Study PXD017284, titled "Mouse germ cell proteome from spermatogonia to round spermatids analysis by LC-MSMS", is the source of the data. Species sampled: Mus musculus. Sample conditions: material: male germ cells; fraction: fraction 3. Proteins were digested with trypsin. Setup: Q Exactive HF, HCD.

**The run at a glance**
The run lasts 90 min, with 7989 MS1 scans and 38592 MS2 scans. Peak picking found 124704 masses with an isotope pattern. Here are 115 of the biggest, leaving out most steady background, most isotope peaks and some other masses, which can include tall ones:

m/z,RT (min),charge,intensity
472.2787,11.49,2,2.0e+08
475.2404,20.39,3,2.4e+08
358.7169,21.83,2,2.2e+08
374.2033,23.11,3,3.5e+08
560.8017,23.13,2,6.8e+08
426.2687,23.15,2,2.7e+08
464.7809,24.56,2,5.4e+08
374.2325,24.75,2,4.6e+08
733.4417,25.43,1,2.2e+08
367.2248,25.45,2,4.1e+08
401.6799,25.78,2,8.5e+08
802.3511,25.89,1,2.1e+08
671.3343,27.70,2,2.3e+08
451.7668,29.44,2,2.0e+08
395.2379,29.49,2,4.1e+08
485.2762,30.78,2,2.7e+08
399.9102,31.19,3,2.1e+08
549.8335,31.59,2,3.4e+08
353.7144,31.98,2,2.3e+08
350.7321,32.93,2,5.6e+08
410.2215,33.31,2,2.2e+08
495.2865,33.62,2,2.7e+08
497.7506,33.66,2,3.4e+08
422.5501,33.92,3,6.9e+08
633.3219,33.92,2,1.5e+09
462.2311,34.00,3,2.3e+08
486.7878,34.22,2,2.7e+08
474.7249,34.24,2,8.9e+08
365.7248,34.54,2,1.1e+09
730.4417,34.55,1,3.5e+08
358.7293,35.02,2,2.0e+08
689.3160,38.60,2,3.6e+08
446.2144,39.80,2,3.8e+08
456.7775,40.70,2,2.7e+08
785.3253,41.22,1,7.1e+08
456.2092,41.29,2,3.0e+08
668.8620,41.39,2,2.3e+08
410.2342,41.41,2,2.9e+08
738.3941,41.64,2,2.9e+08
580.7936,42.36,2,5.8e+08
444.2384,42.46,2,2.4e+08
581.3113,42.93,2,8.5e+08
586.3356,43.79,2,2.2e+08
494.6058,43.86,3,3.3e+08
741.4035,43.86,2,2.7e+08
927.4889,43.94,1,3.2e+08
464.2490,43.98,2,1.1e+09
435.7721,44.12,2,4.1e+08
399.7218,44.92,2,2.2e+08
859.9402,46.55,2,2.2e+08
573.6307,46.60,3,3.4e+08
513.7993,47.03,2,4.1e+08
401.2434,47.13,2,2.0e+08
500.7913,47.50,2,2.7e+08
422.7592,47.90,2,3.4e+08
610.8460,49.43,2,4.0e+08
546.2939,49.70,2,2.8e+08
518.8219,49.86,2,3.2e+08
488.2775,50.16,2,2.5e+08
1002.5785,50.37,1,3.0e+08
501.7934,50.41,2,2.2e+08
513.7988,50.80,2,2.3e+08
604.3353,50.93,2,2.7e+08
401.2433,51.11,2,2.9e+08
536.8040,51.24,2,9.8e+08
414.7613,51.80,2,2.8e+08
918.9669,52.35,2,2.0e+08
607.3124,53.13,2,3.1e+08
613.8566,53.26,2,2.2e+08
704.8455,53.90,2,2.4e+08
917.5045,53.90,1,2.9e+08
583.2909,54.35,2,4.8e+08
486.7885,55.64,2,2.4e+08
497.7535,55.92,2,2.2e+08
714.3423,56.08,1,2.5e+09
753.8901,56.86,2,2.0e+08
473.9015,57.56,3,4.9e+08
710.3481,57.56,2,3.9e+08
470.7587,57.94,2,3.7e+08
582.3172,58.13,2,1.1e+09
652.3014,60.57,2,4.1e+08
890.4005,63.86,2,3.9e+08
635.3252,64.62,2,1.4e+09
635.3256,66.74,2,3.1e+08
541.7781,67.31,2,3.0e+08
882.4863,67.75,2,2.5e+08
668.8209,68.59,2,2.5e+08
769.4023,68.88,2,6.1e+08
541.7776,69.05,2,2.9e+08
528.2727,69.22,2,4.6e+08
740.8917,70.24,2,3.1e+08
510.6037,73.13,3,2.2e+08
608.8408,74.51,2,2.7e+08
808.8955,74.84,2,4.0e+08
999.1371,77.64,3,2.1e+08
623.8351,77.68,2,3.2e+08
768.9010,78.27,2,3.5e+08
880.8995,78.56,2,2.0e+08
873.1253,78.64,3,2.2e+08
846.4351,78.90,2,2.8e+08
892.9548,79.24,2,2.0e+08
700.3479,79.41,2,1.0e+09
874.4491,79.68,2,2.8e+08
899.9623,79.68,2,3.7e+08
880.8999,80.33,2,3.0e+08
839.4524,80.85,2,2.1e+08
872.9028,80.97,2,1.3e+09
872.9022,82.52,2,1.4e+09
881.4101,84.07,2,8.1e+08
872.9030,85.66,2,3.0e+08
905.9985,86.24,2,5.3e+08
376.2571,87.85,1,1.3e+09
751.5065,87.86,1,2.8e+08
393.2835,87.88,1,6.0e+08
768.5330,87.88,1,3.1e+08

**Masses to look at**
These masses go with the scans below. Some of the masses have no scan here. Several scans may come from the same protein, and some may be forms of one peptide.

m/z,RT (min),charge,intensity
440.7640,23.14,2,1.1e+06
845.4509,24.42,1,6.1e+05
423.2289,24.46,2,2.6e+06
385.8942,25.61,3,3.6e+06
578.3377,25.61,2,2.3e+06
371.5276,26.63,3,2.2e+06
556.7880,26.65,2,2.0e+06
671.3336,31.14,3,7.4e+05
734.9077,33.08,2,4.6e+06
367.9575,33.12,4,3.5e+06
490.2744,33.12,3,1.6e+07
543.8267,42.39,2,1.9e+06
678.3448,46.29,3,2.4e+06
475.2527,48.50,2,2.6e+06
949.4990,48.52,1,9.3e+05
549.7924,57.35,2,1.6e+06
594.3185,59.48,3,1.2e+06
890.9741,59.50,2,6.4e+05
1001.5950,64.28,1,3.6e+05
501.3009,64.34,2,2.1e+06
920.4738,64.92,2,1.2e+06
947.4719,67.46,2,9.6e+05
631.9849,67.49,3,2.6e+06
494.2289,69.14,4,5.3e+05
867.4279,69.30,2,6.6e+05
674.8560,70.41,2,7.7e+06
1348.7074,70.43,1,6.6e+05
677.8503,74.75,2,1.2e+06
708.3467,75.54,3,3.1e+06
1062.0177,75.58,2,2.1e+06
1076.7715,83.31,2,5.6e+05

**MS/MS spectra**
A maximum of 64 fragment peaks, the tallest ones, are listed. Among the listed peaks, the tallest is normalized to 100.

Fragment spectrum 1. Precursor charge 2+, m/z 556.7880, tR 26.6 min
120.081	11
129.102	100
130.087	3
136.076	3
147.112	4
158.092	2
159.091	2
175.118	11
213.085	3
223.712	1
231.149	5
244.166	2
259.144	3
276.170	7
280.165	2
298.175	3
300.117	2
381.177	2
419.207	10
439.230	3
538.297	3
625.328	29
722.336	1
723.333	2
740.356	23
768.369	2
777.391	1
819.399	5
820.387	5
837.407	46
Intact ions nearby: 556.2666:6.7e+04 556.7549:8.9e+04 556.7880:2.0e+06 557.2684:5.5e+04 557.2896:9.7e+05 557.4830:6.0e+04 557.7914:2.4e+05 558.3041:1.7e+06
Top candidate: FKPN(+0.98)SVTYR
Match confidence: 99%
What each peak is: 120.081 (immonium F), 136.076 (immonium Y), 158.092 (y1-NH3), 175.118 (y1), 213.085 (int. PN(+0.98)), 259.144 (b2-NH3), 276.170 (b2), 300.117 (int. PN(+0.98)S), 419.207 (y7^2), 439.230 (y3), 538.297 (y4), 625.328 (y5), 723.333 (y6-NH3), 740.356 (y6), 819.399 (y7-H2O), 820.387 (y7-NH3), 837.407 (y7)

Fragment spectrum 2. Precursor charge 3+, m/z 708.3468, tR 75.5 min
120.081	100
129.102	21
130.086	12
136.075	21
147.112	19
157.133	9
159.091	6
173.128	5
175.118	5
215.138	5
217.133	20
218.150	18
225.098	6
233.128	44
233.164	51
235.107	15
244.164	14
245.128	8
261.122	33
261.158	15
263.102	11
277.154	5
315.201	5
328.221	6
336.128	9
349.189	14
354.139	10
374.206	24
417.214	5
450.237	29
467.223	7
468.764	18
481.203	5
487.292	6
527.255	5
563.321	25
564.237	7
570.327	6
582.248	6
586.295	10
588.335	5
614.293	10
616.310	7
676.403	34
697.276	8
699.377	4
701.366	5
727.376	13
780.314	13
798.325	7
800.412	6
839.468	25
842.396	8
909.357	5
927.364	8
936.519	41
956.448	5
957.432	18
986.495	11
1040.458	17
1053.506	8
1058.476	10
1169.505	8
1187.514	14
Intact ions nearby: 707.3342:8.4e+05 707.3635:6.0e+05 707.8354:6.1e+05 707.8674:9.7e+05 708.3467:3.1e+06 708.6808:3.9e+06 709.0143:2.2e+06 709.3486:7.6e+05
Top candidate: FLESHLDDTEPYLLTMAK
Match confidence: 99%
What each peak is: 120.081 (immonium F), 129.102 (y1-H2O), 130.086 (y1-NH3), 136.075 (immonium Y), 147.112 (y1), 215.138 (int. LT), 218.150 (y2), 225.098 (int. SH), 233.128 (int. PY-CO), 233.164 (a2), 261.122 (int. PY), 261.158 (b2), 277.154 (int. YL), 328.221 (int. LLT), 336.128 (int. ESH-H2O), 349.189 (y3), 354.139 (int. ESH), 374.206 (int. PYL), 417.214 (int. LTMA), 450.237 (y4), 467.223 (int. LESH), 468.764 (y8^2), 481.203 (int. HLDD), 487.292 (int. PYLL), 563.321 (y5), 586.295 (a5), 588.335 (int. PYLLT), 614.293 (b5), 676.403 (y6), 699.377 (a6), 727.376 (b6), 839.468 (y7), 842.396 (b7), 936.519 (y8), 957.432 (b8), 1040.458 (b9-H2O), 1058.476 (b9), 1169.505 (b10-H2O), 1187.514 (b10)

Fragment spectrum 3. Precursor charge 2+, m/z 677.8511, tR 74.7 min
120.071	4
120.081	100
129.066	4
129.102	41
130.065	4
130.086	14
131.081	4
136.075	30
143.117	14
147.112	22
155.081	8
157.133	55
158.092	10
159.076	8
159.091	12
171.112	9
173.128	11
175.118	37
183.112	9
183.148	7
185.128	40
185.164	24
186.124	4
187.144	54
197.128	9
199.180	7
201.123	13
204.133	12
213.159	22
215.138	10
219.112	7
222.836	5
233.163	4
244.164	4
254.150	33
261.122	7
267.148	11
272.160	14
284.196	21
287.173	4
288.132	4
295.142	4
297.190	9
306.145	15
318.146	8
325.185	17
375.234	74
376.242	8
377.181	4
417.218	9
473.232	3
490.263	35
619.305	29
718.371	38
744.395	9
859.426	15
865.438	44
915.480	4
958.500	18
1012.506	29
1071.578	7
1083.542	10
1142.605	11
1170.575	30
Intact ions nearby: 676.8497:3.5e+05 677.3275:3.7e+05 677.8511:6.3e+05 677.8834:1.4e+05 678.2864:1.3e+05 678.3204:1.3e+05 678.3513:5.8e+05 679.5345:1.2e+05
Top candidate: ALSAFFVEN(+0.98)SLR
Match confidence: 99%
What each peak is: 120.081 (immonium F), 131.081 (int. SA-CO), 157.133 (a2), 158.092 (y1-NH3), 159.076 (int. SA), 173.128 (int. LS-CO), 175.118 (y1), 183.112 (int. LS-H2O), 185.128 (b2), 201.123 (int. LS), 219.112 (int. AF), 244.164 (a3), 254.150 (b3-H2O), 267.148 (int. FF-CO), 272.160 (b3), 288.132 (int. SAF-H2O), 295.142 (int. FF), 306.145 (int. SAF), 325.185 (b4-H2O), 375.234 (y3), 473.232 (y4-NH3), 490.263 (b5), 619.305 (y5), 718.371 (y6), 865.438 (b8), 1012.506 (y8), 1083.542 (y9), 1170.575 (y10)

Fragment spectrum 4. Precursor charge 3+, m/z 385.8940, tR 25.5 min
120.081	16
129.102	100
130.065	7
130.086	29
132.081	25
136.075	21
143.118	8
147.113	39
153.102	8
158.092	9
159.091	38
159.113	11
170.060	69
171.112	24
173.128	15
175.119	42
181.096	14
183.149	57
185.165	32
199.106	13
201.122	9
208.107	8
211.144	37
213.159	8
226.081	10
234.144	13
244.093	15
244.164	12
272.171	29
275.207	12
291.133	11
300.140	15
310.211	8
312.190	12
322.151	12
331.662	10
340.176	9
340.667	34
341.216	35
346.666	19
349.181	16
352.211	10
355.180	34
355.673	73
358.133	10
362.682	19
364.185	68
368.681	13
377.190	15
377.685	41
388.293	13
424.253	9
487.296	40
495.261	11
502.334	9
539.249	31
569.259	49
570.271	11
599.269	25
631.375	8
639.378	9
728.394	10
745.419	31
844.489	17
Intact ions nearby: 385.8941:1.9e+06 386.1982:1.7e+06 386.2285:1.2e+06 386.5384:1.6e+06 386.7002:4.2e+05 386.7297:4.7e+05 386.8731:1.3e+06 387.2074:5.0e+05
Top candidate: TPLVNENLKK
Match confidence: 99%
What each peak is: 129.102 (y1-H2O), 130.086 (y1-NH3), 147.113 (y1), 171.112 (a2), 181.096 (b2-H2O), 199.106 (b2), 275.207 (y2), 312.190 (b3), 352.211 (y9^3), 388.293 (y3), 502.334 (y4), 631.375 (y5), 728.394 (y6-NH3), 745.419 (y6), 844.489 (y7)

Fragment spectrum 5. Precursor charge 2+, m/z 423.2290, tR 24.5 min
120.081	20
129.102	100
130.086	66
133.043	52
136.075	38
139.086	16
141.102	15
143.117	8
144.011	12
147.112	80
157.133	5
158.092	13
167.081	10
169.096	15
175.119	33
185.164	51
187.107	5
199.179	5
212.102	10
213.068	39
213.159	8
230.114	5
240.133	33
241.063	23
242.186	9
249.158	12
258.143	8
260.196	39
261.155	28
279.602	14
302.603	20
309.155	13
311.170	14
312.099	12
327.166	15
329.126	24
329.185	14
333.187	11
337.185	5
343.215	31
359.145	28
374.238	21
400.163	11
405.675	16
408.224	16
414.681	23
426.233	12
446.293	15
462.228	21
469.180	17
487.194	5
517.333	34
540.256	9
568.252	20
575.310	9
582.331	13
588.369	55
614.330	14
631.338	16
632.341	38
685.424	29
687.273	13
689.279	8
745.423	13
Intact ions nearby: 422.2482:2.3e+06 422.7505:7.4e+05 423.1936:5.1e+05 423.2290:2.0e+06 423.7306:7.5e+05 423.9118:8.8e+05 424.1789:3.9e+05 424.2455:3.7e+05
Top candidate: C(+57.02)PAASVLK
Match confidence: 99%
What each peak is: 129.102 (y1-H2O), 130.086 (y1-NH3), 133.043 (a1), 147.112 (y1), 212.102 (int. AAS-H2O), 230.114 (int. AAS), 240.133 (int. PAA), 242.186 (y2-H2O), 258.143 (int. ASV), 260.196 (y2), 327.166 (int. PAAS), 329.126 (b3), 343.215 (y7^2), 400.163 (b4), 426.233 (int. PAASV), 446.293 (y4), 469.180 (b5-H2O), 487.194 (b5), 517.333 (y5), 568.252 (b6-H2O), 588.369 (y6), 685.424 (y7)

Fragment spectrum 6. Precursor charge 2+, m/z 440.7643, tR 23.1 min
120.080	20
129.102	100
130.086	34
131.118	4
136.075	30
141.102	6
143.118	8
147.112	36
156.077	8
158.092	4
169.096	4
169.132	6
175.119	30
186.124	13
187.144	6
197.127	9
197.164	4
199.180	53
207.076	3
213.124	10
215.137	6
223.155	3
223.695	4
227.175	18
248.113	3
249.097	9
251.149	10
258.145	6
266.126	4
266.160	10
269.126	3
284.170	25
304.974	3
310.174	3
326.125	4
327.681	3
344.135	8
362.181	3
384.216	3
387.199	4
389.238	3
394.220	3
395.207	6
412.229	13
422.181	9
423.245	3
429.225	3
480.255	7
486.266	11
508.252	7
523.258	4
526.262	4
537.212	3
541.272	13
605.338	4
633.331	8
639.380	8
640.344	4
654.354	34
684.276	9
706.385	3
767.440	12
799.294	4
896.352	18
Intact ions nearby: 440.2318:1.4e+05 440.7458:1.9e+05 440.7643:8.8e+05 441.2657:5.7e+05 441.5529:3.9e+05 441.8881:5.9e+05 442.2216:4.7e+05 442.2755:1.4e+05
Top candidate: LLLEQHK
Match confidence: 99%
What each peak is: 129.102 (y1-H2O), 130.086 (y1-NH3), 147.112 (y1), 199.180 (a2), 227.175 (b2), 266.160 (y2-H2O), 284.170 (y2), 327.681 (y5^2), 394.220 (y3-H2O), 395.207 (y3-NH3), 412.229 (y3), 508.252 (int. LEQH), 523.258 (y4-H2O), 541.272 (y4), 654.354 (y5), 767.440 (y6)
Apparently also in the isolation window: KLGKPDFDC(+57.02)SR [z=3] - 175.119 (y1), 422.181 (y3), 639.380 (b6), 684.276 (y5), 896.352 (y7)

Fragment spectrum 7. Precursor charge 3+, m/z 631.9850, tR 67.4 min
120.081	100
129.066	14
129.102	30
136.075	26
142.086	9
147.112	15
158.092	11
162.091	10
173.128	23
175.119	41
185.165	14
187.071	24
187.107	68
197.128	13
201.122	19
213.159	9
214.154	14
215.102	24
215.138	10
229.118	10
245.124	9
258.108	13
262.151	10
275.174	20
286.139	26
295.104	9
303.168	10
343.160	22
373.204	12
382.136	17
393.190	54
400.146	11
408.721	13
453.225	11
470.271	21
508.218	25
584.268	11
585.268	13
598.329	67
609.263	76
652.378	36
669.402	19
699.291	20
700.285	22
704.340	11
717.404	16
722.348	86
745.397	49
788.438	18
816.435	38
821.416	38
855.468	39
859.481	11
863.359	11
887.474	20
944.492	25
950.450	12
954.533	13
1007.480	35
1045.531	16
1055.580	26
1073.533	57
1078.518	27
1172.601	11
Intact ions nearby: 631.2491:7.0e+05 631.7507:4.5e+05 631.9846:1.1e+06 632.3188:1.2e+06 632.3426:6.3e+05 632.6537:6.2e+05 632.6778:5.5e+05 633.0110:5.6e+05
Top candidate: RLAEQFAAGEVLTDMSR
Match confidence: 99%
What each peak is: 120.081 (immonium F), 129.066 (int. AG), 158.092 (y1-NH3), 175.119 (y1), 185.165 (int. VL-CO), 187.071 (int. GE), 197.128 (int. LT-H2O), 201.122 (int. EV-CO), 213.159 (int. VL), 215.138 (int. LT), 229.118 (int. EV), 245.124 (y2-NH3), 258.108 (int. EQ), 262.151 (y2), 286.139 (int. GEV), 373.204 (b6^2), 393.190 (y3), 408.721 (b7^2), 470.271 (b4), 508.218 (y4), 598.329 (b5), 609.263 (y5), 704.340 (y6-H2O), 717.404 (a6), 722.348 (y6), 745.397 (b6), 788.438 (a7), 816.435 (b7), 821.416 (y7), 859.481 (a8), 887.474 (b8), 944.492 (b9), 950.450 (y8), 1007.480 (y9), 1073.533 (b10), 1078.518 (y10), 1172.601 (b11)

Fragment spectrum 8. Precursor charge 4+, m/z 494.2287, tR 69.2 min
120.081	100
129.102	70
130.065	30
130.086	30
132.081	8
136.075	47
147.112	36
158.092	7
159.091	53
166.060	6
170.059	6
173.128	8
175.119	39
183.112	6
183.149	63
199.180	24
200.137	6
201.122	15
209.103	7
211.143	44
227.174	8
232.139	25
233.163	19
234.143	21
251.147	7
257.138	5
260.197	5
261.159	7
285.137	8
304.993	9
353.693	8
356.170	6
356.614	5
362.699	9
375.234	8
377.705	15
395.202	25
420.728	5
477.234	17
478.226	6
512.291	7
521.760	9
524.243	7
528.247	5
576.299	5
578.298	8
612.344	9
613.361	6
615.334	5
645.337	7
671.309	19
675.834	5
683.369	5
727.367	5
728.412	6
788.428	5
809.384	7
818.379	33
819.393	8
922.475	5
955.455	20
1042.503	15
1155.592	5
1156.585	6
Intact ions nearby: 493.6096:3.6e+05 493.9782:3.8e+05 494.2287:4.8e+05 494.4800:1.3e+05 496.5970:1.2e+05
Top candidate: MKEESWNIHFFEYGR selected as M+1
Match confidence: 98%
What each peak is: 120.081 (immonium F), 136.075 (immonium Y), 158.092 (y1-NH3), 159.091 (immonium W), 175.119 (y1), 232.139 (y2), 395.202 (y3), 478.226 (y7^2), 524.243 (y4), 671.309 (y5), 818.379 (y6), 955.455 (y7)

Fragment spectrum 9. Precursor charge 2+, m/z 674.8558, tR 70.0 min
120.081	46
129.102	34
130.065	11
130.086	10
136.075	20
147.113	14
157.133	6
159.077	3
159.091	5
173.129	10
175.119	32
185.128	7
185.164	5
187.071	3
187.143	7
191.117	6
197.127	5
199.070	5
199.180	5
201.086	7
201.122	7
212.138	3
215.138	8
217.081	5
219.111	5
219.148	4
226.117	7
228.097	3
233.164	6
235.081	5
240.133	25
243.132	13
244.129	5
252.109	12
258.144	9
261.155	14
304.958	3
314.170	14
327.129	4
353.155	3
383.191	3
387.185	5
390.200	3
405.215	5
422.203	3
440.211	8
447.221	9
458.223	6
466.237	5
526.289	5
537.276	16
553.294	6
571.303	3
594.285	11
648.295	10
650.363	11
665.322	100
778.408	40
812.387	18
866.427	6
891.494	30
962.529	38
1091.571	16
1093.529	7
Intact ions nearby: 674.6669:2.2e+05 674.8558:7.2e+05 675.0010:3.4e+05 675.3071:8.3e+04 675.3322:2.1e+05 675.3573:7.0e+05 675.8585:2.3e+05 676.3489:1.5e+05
Top candidate: GSLEALLPYTER
Match confidence: 99%
What each peak is: 136.075 (immonium Y), 157.133 (int. AL-CO), 173.129 (int. SL-CO), 175.119 (y1), 185.128 (int. AL), 201.086 (int. EA), 201.122 (int. SL), 215.138 (int. LE-CO), 240.133 (b3-H2O), 243.132 (int. LE), 258.144 (b3), 314.170 (int. LEA), 387.185 (b4), 440.211 (b5-H2O), 458.223 (b5), 553.294 (b6-H2O), 571.303 (b6), 648.295 (y5-NH3), 665.322 (y5), 778.408 (y6), 891.494 (y7), 962.529 (y8), 1091.571 (y9)

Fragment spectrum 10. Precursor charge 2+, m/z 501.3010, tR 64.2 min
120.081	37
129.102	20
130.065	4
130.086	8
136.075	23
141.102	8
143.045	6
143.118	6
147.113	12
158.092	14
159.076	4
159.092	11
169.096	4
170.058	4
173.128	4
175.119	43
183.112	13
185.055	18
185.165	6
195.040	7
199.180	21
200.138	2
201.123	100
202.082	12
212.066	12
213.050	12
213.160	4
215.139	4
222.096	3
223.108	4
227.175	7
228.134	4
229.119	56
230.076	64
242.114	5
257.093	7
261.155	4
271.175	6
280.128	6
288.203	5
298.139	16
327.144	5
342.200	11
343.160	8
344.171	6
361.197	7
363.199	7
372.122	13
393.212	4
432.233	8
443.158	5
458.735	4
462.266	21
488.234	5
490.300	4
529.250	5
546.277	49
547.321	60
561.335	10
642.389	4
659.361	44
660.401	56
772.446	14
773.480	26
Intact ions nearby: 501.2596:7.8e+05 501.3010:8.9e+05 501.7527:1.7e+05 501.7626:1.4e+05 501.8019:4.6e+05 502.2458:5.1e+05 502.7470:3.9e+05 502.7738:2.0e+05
Top candidate: DLLLGTTLR
Match confidence: 99%
What each peak is: 158.092 (y1-NH3), 175.119 (y1), 201.123 (a2), 229.119 (b2), 271.175 (y2-NH3), 288.203 (y2), 342.200 (b3), 490.300 (y4), 547.321 (y5), 642.389 (y6-H2O), 660.401 (y6), 773.480 (y7)
Apparently also in the isolation window: DNLLNAWR [z=2] - 230.076 (b2), 343.160 (b3), 361.197 (y2), 432.233 (y3), 546.277 (y4), 659.361 (y5), 772.446 (y6)

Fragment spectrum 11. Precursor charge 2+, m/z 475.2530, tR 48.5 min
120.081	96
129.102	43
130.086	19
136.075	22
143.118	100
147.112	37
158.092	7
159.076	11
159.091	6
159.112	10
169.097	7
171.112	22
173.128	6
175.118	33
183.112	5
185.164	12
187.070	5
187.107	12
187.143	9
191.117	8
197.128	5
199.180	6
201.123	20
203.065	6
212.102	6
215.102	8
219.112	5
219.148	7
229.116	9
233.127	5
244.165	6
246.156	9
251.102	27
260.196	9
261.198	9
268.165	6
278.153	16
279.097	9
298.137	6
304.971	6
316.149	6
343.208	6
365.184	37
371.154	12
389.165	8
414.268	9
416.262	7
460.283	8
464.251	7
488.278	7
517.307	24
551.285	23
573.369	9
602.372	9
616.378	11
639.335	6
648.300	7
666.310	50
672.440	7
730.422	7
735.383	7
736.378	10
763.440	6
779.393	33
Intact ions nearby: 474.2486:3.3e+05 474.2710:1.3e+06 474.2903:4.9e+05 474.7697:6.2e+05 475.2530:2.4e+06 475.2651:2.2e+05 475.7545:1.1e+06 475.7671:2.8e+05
Top candidate: GLIDSVSMK
Match confidence: 99%
What each peak is: 129.102 (y1-H2O), 130.086 (y1-NH3), 143.118 (a2), 147.112 (y1), 171.112 (b2), 278.153 (y2), 298.137 (int. IDS-H2O), 316.149 (int. IDS), 365.184 (y3), 389.165 (int. DSVS), 464.251 (y4), 551.285 (y5), 648.300 (y6-H2O), 666.310 (y6), 779.393 (y7)

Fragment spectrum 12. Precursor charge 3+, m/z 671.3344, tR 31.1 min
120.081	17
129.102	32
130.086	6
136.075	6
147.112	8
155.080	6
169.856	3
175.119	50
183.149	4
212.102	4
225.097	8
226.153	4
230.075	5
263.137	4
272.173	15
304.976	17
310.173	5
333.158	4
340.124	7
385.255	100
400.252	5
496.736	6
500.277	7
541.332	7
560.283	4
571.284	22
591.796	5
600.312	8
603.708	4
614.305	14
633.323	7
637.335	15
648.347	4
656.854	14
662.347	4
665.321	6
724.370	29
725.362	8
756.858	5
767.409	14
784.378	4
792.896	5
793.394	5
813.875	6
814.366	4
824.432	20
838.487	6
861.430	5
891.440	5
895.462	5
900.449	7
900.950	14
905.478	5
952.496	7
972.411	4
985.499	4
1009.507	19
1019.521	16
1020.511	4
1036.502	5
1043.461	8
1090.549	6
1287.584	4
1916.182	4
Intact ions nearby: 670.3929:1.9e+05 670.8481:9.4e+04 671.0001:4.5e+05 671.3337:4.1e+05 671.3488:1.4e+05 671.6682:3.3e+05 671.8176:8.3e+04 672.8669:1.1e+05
Top candidate: GGPGGTPRPIEMHSHDPLR selected as M+1
Match confidence: 99%
What each peak is: 155.080 (int. GP), 175.119 (y1), 212.102 (b3), 225.097 (int. HS), 310.173 (y5-H2O^2), 340.124 (int. SHD), 385.255 (y3), 496.736 (y8^2), 500.277 (y4), 637.335 (y5), 665.321 (precursor-NH3^3), 724.370 (y6), 784.378 (y13-NH3^2), 792.896 (y13^2), 793.394 (y13^2 13C), 813.875 (b16^2), 861.430 (y7), 891.440 (y16-H2O^2), 900.449 (y16^2), 900.950 (y16^2 13C), 1019.521 (b11)

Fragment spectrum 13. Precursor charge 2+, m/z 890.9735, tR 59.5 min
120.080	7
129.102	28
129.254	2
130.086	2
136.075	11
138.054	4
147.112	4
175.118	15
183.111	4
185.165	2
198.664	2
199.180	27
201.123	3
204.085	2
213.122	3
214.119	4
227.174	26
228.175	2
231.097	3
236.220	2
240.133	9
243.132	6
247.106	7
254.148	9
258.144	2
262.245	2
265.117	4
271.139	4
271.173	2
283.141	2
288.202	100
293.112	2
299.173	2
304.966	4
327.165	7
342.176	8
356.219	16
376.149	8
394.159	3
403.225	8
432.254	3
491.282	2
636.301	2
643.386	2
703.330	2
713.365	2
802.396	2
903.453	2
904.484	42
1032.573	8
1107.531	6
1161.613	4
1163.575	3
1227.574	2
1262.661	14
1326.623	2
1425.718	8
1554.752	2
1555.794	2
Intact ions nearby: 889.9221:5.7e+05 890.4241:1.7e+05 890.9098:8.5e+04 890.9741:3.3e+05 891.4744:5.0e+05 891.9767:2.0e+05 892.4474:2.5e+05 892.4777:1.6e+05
Top candidate: LLEYTEKPLYQN(+0.98)LR
Match confidence: 99%
What each peak is: 136.075 (immonium Y), 175.118 (y1), 199.180 (a2), 227.174 (b2), 231.097 (int. TE), 240.133 (int. EK-H2O), 243.132 (int. LE), 247.106 (int. YT-H2O), 258.144 (int. EK), 265.117 (int. YT), 271.173 (y2-NH3), 288.202 (y2), 293.112 (int. EY), 356.219 (b3), 376.149 (int. EYT-H2O), 394.159 (int. EYT), 403.225 (y3), 713.365 (y11^2), 904.484 (y7), 1032.573 (y8), 1161.613 (y9), 1262.661 (y10), 1425.718 (y11), 1554.752 (y12)

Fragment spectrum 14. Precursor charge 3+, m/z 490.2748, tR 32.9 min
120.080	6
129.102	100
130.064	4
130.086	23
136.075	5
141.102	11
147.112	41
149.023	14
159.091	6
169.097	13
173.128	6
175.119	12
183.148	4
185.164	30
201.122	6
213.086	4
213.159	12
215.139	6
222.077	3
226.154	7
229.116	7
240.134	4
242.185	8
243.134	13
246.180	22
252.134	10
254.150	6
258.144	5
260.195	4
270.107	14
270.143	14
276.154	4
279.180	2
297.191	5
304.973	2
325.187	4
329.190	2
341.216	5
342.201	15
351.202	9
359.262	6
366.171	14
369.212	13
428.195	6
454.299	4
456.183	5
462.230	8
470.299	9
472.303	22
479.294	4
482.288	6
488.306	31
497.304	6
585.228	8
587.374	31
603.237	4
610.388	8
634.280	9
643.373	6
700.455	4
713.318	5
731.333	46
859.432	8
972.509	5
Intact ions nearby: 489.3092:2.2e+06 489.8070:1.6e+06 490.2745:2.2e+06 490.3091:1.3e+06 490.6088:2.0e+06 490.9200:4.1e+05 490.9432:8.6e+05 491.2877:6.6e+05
Top candidate: KPATVLKPGDWEK
Match confidence: 99%
What each peak is: 129.102 (y1-H2O), 130.086 (y1-NH3), 147.112 (y1), 159.091 (immonium W), 226.154 (b2), 252.134 (int. PAT-H2O), 258.144 (y2-H2O), 270.107 (int. PGD), 270.143 (int. PAT), 276.154 (y2), 279.180 (b3-H2O), 297.191 (b3), 366.171 (y6^2), 369.212 (int. PATV), 456.183 (int. PGDW), 462.230 (y3), 479.294 (b5-H2O), 497.304 (b5), 585.228 (int. PGDWE), 610.388 (b6), 634.280 (y5), 713.318 (y6-H2O), 731.333 (y6), 859.432 (y7), 972.509 (y8)

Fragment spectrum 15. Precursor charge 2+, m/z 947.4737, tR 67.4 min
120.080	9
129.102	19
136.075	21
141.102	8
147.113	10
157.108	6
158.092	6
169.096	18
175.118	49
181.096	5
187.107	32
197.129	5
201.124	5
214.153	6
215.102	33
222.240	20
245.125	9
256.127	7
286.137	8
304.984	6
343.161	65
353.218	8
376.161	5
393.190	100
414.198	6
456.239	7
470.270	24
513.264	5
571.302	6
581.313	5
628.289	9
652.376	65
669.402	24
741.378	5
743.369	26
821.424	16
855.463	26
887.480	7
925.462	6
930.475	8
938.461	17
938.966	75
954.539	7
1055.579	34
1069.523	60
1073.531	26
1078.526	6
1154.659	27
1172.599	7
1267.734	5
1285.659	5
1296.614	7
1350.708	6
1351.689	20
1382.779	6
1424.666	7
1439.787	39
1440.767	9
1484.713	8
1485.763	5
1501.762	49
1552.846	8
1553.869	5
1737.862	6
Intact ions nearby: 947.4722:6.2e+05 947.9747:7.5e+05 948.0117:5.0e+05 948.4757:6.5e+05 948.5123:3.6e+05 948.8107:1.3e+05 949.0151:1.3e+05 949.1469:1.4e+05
The same neutral mass as scan 7, at another charge and at about the same time. The peaks in common include scan 7's b4, b8, b10, b11, y1, y3, y7 and y10.
Top candidate: RLAEQFAAGEVLTDMSR
Match confidence: 99%
What each peak is: 120.080 (immonium F), 157.108 (y1-H2O), 158.092 (y1-NH3), 175.118 (y1), 245.125 (y2-NH3), 286.137 (int. GEV), 376.161 (y3-NH3), 393.190 (y3), 470.270 (b4), 581.313 (b5-NH3), 821.424 (y7), 887.480 (b8), 938.461 (precursor-H2O^2), 938.966 (precursor-NH3^2), 1073.531 (b10), 1078.526 (y10), 1172.599 (b11), 1296.614 (y12), 1424.666 (y13), 1484.713 (b14-NH3), 1501.762 (b14), 1737.862 (y16)

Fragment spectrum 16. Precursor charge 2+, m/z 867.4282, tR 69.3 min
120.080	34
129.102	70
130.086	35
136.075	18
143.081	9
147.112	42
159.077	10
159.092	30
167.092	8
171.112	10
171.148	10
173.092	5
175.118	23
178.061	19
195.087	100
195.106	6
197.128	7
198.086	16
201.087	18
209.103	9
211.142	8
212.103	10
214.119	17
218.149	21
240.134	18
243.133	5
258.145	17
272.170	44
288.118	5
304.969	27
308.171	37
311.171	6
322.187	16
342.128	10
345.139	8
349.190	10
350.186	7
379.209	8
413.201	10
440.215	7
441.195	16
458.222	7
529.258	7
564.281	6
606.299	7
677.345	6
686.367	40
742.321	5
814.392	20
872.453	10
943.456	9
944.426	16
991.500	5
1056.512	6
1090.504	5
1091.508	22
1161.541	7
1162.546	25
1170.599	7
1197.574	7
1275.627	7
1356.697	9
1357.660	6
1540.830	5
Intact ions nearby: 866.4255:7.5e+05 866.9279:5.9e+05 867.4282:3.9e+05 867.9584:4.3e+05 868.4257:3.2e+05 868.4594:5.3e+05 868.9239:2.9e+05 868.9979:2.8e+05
Top candidate: IGSAELAFEHAAWMAK selected as M+2
Match confidence: 99%
What each peak is: 120.080 (immonium F), 129.102 (y1-H2O), 130.086 (y1-NH3), 147.112 (y1), 159.092 (immonium W), 171.112 (b2), 218.149 (y2), 240.134 (b3-H2O), 258.145 (b3), 288.118 (int. SAE), 311.171 (b4-H2O), 345.139 (int. GSAE), 349.190 (y3), 440.215 (b5-H2O), 458.222 (b5), 606.299 (y5), 677.345 (y6), 814.392 (y7), 943.456 (y8), 1090.504 (y9), 1091.508 (y9 13C), 1161.541 (y10), 1162.546 (y10 13C), 1197.574 (b12)

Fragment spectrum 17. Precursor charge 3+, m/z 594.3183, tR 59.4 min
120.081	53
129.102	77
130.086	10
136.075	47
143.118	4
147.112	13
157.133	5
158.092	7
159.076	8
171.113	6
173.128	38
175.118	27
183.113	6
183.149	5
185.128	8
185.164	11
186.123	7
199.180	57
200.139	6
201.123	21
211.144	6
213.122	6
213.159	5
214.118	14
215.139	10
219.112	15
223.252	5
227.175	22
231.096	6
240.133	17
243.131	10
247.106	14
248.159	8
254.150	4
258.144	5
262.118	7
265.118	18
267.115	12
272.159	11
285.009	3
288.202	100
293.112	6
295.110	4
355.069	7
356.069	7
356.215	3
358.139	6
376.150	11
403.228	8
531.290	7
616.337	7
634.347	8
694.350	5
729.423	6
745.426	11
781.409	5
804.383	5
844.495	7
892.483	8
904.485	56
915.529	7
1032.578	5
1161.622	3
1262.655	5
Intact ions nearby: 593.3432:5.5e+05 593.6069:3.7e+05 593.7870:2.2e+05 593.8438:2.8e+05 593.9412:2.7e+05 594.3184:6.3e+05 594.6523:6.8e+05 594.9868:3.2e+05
The same neutral mass as scan 13, in a different charge state and at about the same time. Recurring here: scan 13's b2, b3, y1, y2, y3, y7, y8 and y9.
Top candidate: LLEYTEKPLYQN(+0.98)LR
Match confidence: 99%
What each peak is: 136.075 (immonium Y), 158.092 (y1-NH3), 175.118 (y1), 199.180 (a2), 227.175 (b2), 288.202 (y2), 356.215 (b3), 403.228 (y3), 531.290 (y4), 694.350 (y5), 904.485 (y7), 1032.578 (y8), 1161.622 (y9)

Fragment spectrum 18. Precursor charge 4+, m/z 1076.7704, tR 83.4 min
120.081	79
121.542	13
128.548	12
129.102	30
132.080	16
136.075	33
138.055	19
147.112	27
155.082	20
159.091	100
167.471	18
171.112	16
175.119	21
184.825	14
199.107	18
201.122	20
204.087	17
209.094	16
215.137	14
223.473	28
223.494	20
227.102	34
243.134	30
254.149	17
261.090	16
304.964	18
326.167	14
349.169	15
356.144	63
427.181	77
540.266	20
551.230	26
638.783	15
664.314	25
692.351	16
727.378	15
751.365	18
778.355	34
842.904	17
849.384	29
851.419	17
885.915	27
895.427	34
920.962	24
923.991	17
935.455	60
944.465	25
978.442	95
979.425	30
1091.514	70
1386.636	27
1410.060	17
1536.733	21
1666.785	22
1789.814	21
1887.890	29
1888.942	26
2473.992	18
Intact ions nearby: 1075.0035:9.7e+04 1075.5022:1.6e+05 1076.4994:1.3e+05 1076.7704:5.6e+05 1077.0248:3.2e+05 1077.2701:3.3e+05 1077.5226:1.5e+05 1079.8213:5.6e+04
Top candidate: KIQDYQHSC(+57.02)ILDSLSVPEEAISPGVTASWIEANLSDDSK selected as M+1
Match confidence: 90%
What each peak is: 129.102 (y1-H2O), 136.075 (immonium Y), 147.112 (y1), 155.082 (int. PG), 159.091 (immonium W), 199.107 (int. PE-CO), 201.122 (int. SL), 215.137 (int. IE-CO), 227.102 (int. PE), 243.134 (int. IE), 254.149 (int. PGV), 326.167 (int. VPE), 349.169 (y3), 356.144 (int. PEE), 427.181 (int. PEEA), 540.266 (int. PEEAI), 551.230 (y5), 664.314 (y6), 751.365 (b12^2), 778.355 (y7), 842.904 (b14-NH3^2), 849.384 (y8), 851.419 (b14^2), 885.915 (b15-H2O^2), 895.427 (y17^2), 935.455 (b16-H2O^2), 944.465 (b16^2), 978.442 (y9), 1091.514 (y10), 1536.733 (y14), 1887.890 (b16)

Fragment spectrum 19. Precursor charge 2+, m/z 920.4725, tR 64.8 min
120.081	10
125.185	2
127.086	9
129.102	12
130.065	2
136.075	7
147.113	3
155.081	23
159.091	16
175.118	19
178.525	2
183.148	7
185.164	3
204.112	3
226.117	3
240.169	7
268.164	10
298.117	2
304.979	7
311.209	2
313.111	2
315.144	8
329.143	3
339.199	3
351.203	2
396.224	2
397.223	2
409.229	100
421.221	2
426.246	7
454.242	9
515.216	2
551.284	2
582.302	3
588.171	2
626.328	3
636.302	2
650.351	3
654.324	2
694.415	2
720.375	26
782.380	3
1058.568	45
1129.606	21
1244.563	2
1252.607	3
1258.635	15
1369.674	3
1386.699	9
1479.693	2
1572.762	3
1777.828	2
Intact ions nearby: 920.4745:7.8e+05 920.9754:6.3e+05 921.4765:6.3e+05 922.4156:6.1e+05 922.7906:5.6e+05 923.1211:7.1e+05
Top candidate: GPIWQEAPQLPVDPHR
Match confidence: 99%
What each peak is: 127.086 (a2), 155.081 (b2), 159.091 (immonium W), 175.118 (y1), 226.117 (int. PQ), 240.169 (a3), 268.164 (b3), 315.144 (int. WQ), 329.143 (int. QEA), 339.199 (int. PQL), 397.223 (int. PIW), 409.229 (y3), 426.246 (a4), 454.242 (b4), 582.302 (b5), 650.351 (int. PQLPVD), 654.324 (int. PIWQE), 720.375 (y6), 782.380 (b7), 1058.568 (y9), 1129.606 (y10), 1258.635 (y11), 1369.674 (y12-NH3), 1386.699 (y12)

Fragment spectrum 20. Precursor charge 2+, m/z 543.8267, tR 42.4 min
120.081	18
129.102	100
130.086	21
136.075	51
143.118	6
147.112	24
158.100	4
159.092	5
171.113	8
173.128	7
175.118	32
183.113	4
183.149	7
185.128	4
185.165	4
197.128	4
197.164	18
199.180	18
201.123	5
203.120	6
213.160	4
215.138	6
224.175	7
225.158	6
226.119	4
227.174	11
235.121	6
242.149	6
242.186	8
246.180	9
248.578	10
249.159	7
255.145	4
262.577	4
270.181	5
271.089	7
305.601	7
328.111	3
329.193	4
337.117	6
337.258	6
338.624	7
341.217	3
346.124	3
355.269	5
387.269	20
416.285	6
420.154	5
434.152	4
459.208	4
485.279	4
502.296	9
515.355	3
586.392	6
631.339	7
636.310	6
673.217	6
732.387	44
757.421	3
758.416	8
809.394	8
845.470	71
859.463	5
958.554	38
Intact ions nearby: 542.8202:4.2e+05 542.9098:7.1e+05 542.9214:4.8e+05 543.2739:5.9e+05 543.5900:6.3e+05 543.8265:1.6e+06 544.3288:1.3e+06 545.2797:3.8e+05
Top candidate: KLITEDLVR
Match confidence: 75%
Other contenders: other (prob. 25%)
What each peak is: 175.118 (y1), 224.175 (b2-H2O), 225.158 (b2-NH3), 242.186 (b2), 328.111 (int. TED-H2O), 337.258 (b3-H2O), 346.124 (int. TED), 355.269 (b3), 387.269 (y3), 459.208 (int. ITED), 502.296 (y4), 631.339 (y5), 732.387 (y6), 845.470 (y7), 958.554 (y8)

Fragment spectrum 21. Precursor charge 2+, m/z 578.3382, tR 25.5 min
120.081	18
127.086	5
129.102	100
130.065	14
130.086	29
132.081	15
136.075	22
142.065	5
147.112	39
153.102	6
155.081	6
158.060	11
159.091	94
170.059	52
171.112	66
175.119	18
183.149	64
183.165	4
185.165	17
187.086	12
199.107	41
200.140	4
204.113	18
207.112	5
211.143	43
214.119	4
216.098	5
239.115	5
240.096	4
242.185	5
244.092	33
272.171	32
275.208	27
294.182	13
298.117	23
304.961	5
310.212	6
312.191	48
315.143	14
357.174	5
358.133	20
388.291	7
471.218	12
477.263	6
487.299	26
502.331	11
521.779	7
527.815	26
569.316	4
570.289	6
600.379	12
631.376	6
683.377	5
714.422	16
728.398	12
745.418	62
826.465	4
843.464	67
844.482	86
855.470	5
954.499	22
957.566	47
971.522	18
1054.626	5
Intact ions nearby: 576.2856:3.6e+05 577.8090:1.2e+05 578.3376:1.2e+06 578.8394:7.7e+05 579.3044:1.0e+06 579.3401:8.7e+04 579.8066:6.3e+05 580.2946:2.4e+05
The same neutral mass as scan 4, in a different charge state and at about the same time. The peaks in common include that scan's b3, y1, y2, y3, y4, y5, y6 and y7.
Top candidate: TPLVNENLKK
Match confidence: 99%
What each peak is: 129.102 (y1-H2O), 130.086 (y1-NH3), 147.112 (y1), 171.112 (a2), 199.107 (b2), 275.208 (y2), 294.182 (b3-H2O), 310.212 (int. PLV), 312.191 (b3), 357.174 (int. ENL), 358.133 (int. NEN), 388.291 (y3), 471.218 (int. NENL), 502.331 (y4), 527.815 (y9^2), 631.376 (y5), 728.398 (y6-NH3), 745.418 (y6), 844.482 (y7), 957.566 (y8), 1054.626 (y9)

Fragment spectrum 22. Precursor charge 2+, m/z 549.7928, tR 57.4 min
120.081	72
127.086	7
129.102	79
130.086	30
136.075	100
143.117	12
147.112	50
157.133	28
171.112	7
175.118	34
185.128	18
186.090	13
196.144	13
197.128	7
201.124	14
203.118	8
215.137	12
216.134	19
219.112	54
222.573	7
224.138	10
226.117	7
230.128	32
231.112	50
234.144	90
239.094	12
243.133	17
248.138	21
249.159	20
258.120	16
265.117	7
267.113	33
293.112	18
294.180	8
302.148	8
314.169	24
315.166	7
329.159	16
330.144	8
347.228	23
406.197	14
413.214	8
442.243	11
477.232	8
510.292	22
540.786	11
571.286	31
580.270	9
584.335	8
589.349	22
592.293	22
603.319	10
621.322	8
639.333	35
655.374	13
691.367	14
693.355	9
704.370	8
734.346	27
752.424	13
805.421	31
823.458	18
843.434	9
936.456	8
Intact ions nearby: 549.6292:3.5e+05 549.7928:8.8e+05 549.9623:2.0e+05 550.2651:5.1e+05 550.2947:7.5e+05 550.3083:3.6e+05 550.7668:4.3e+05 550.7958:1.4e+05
Top candidate: QFAIEYISK
Match confidence: 99%
What each peak is: 120.081 (immonium F), 129.102 (y1-H2O), 130.086 (y1-NH3), 136.075 (immonium Y), 147.112 (y1), 157.133 (int. AI-CO), 185.128 (int. AI), 201.124 (int. IS), 215.137 (int. IE-CO), 216.134 (y2-H2O), 219.112 (int. FA), 234.144 (y2), 243.133 (int. IE), 248.138 (a2), 258.120 (b2-H2O), 265.117 (int. EY-CO), 293.112 (int. EY), 314.169 (int. AIE), 329.159 (b3-H2O), 330.144 (b3-NH3), 347.228 (y3), 406.197 (int. IEY), 442.243 (b4-H2O), 477.232 (int. AIEY), 510.292 (y4), 540.786 (precursor-H2O^2), 571.286 (b5-H2O), 621.322 (y5-H2O), 639.333 (y5), 734.346 (b6-H2O), 752.424 (y6), 823.458 (y7)

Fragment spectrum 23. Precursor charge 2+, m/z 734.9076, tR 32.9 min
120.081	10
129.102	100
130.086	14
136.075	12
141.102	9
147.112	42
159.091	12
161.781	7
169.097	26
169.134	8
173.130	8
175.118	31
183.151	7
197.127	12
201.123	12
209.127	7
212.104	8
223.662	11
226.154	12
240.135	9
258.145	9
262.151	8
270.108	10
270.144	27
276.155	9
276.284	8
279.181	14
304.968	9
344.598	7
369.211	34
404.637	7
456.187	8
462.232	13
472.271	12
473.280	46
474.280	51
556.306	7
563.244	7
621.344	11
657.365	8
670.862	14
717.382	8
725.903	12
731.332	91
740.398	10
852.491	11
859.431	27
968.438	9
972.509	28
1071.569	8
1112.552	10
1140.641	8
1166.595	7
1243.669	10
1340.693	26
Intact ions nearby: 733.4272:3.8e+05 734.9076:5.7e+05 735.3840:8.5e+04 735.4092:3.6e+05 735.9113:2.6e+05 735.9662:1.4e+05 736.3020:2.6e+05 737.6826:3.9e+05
The same neutral mass as scan 14, in a different charge state and at about the same time. Shared peaks include scan 14's b2, y1, y2, y3, y6, y7 and y8.
Top candidate: KPATVLKPGDWEK
Match confidence: 99%
What each peak is: 129.102 (y1-H2O), 130.086 (y1-NH3), 147.112 (y1), 159.091 (immonium W), 209.127 (b2-NH3), 226.154 (b2), 258.145 (y2-H2O), 270.108 (int. PGD), 270.144 (int. PAT), 276.155 (y2), 279.181 (b3-H2O), 369.211 (int. PATV), 456.187 (int. PGDW), 462.232 (y3), 670.862 (y12^2), 725.903 (precursor-H2O^2), 731.332 (y6), 859.431 (y7), 972.509 (y8), 1071.569 (y9), 1243.669 (y11)

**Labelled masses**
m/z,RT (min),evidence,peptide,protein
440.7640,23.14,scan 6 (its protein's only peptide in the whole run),LLLEQHK,Ankrd16 (rests on one peptide)
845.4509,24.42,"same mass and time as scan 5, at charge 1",C(+57.02)PAASVLK,Rnf214
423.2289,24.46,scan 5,C(+57.02)PAASVLK,Rnf214
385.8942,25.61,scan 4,TPLVNENLKK,Cep43
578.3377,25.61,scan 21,TPLVNENLKK,Cep43
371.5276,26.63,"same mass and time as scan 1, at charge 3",FKPN(+0.98)SVTYR,Dhx30
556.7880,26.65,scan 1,FKPN(+0.98)SVTYR,Dhx30
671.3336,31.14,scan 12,GGPGGTPRPIEMHSHDPLR selected as M+1,Cog6
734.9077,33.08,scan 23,KPATVLKPGDWEK,Xrn2
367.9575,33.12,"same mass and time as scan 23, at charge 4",KPATVLKPGDWEK,Xrn2
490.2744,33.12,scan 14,KPATVLKPGDWEK,Xrn2
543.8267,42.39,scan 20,KLITEDLVR (uncertain),-
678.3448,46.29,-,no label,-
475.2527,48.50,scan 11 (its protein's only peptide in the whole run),GLIDSVSMK,Mis18bp1 (rests on one peptide)
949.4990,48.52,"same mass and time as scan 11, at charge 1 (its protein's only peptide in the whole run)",GLIDSVSMK,Mis18bp1 (rests on one peptide)
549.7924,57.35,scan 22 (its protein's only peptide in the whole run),QFAIEYISK,Lcorl (rests on one peptide)
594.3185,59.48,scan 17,LLEYTEKPLYQN(+0.98)LR,Vrk1
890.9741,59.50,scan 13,LLEYTEKPLYQN(+0.98)LR,Vrk1
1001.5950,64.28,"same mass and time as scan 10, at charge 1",DLLLGTTLR,Usp8
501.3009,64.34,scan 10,DLLLGTTLR,Usp8
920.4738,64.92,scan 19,GPIWQEAPQLPVDPHR,Dhx30
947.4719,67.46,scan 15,RLAEQFAAGEVLTDMSR,Vrk1
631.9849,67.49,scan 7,RLAEQFAAGEVLTDMSR,Vrk1
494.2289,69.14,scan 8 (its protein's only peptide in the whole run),MKEESWNIHFFEYGR selected as M+1,Tbc1d9b (rests on one peptide)
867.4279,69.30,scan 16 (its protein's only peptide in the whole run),IGSAELAFEHAAWMAK selected as M+2,Trappc11 (rests on one peptide)
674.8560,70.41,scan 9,GSLEALLPYTER,Tbl3
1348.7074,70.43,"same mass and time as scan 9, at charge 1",GSLEALLPYTER,Tbl3
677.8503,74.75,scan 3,ALSAFFVEN(+0.98)SLR,Cog6
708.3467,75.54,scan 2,FLESHLDDTEPYLLTMAK,Terf2
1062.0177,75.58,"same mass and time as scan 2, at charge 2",FLESHLDDTEPYLLTMAK,Terf2
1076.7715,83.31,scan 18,KIQDYQHSC(+57.02)ILDSLSVPEEAISPGVTASWIEANLSDDSK selected as M+1,Usp8

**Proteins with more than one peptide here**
- Scans 1 and 19: 2 peptides of ATP-dependent RNA helicase DHX30 (Dhx30, Q99PU8). These scans cover residues 448-463 and 1064-1072 of its 1217 residues.
- Scans 3 and 12: 2 peptides of Conserved oligomeric Golgi complex subunit 6 (Cog6, Q8R3I3). These scans cover residues 59-70 and 288-306 of its 657 residues.
- Scans 7, 13, 15 and 17: 2 peptides of Serine/threonine-protein kinase VRK1 (Vrk1, Q80X41). These scans cover residues 18-34 and 308-321 of its 440 residues.
- Scans 10 and 18: 2 peptides of Ubiquitin carboxyl-terminal hydrolase 8 (Usp8, Q80U87). These scans cover residues 206-244 and 267-275 of its 1080 residues.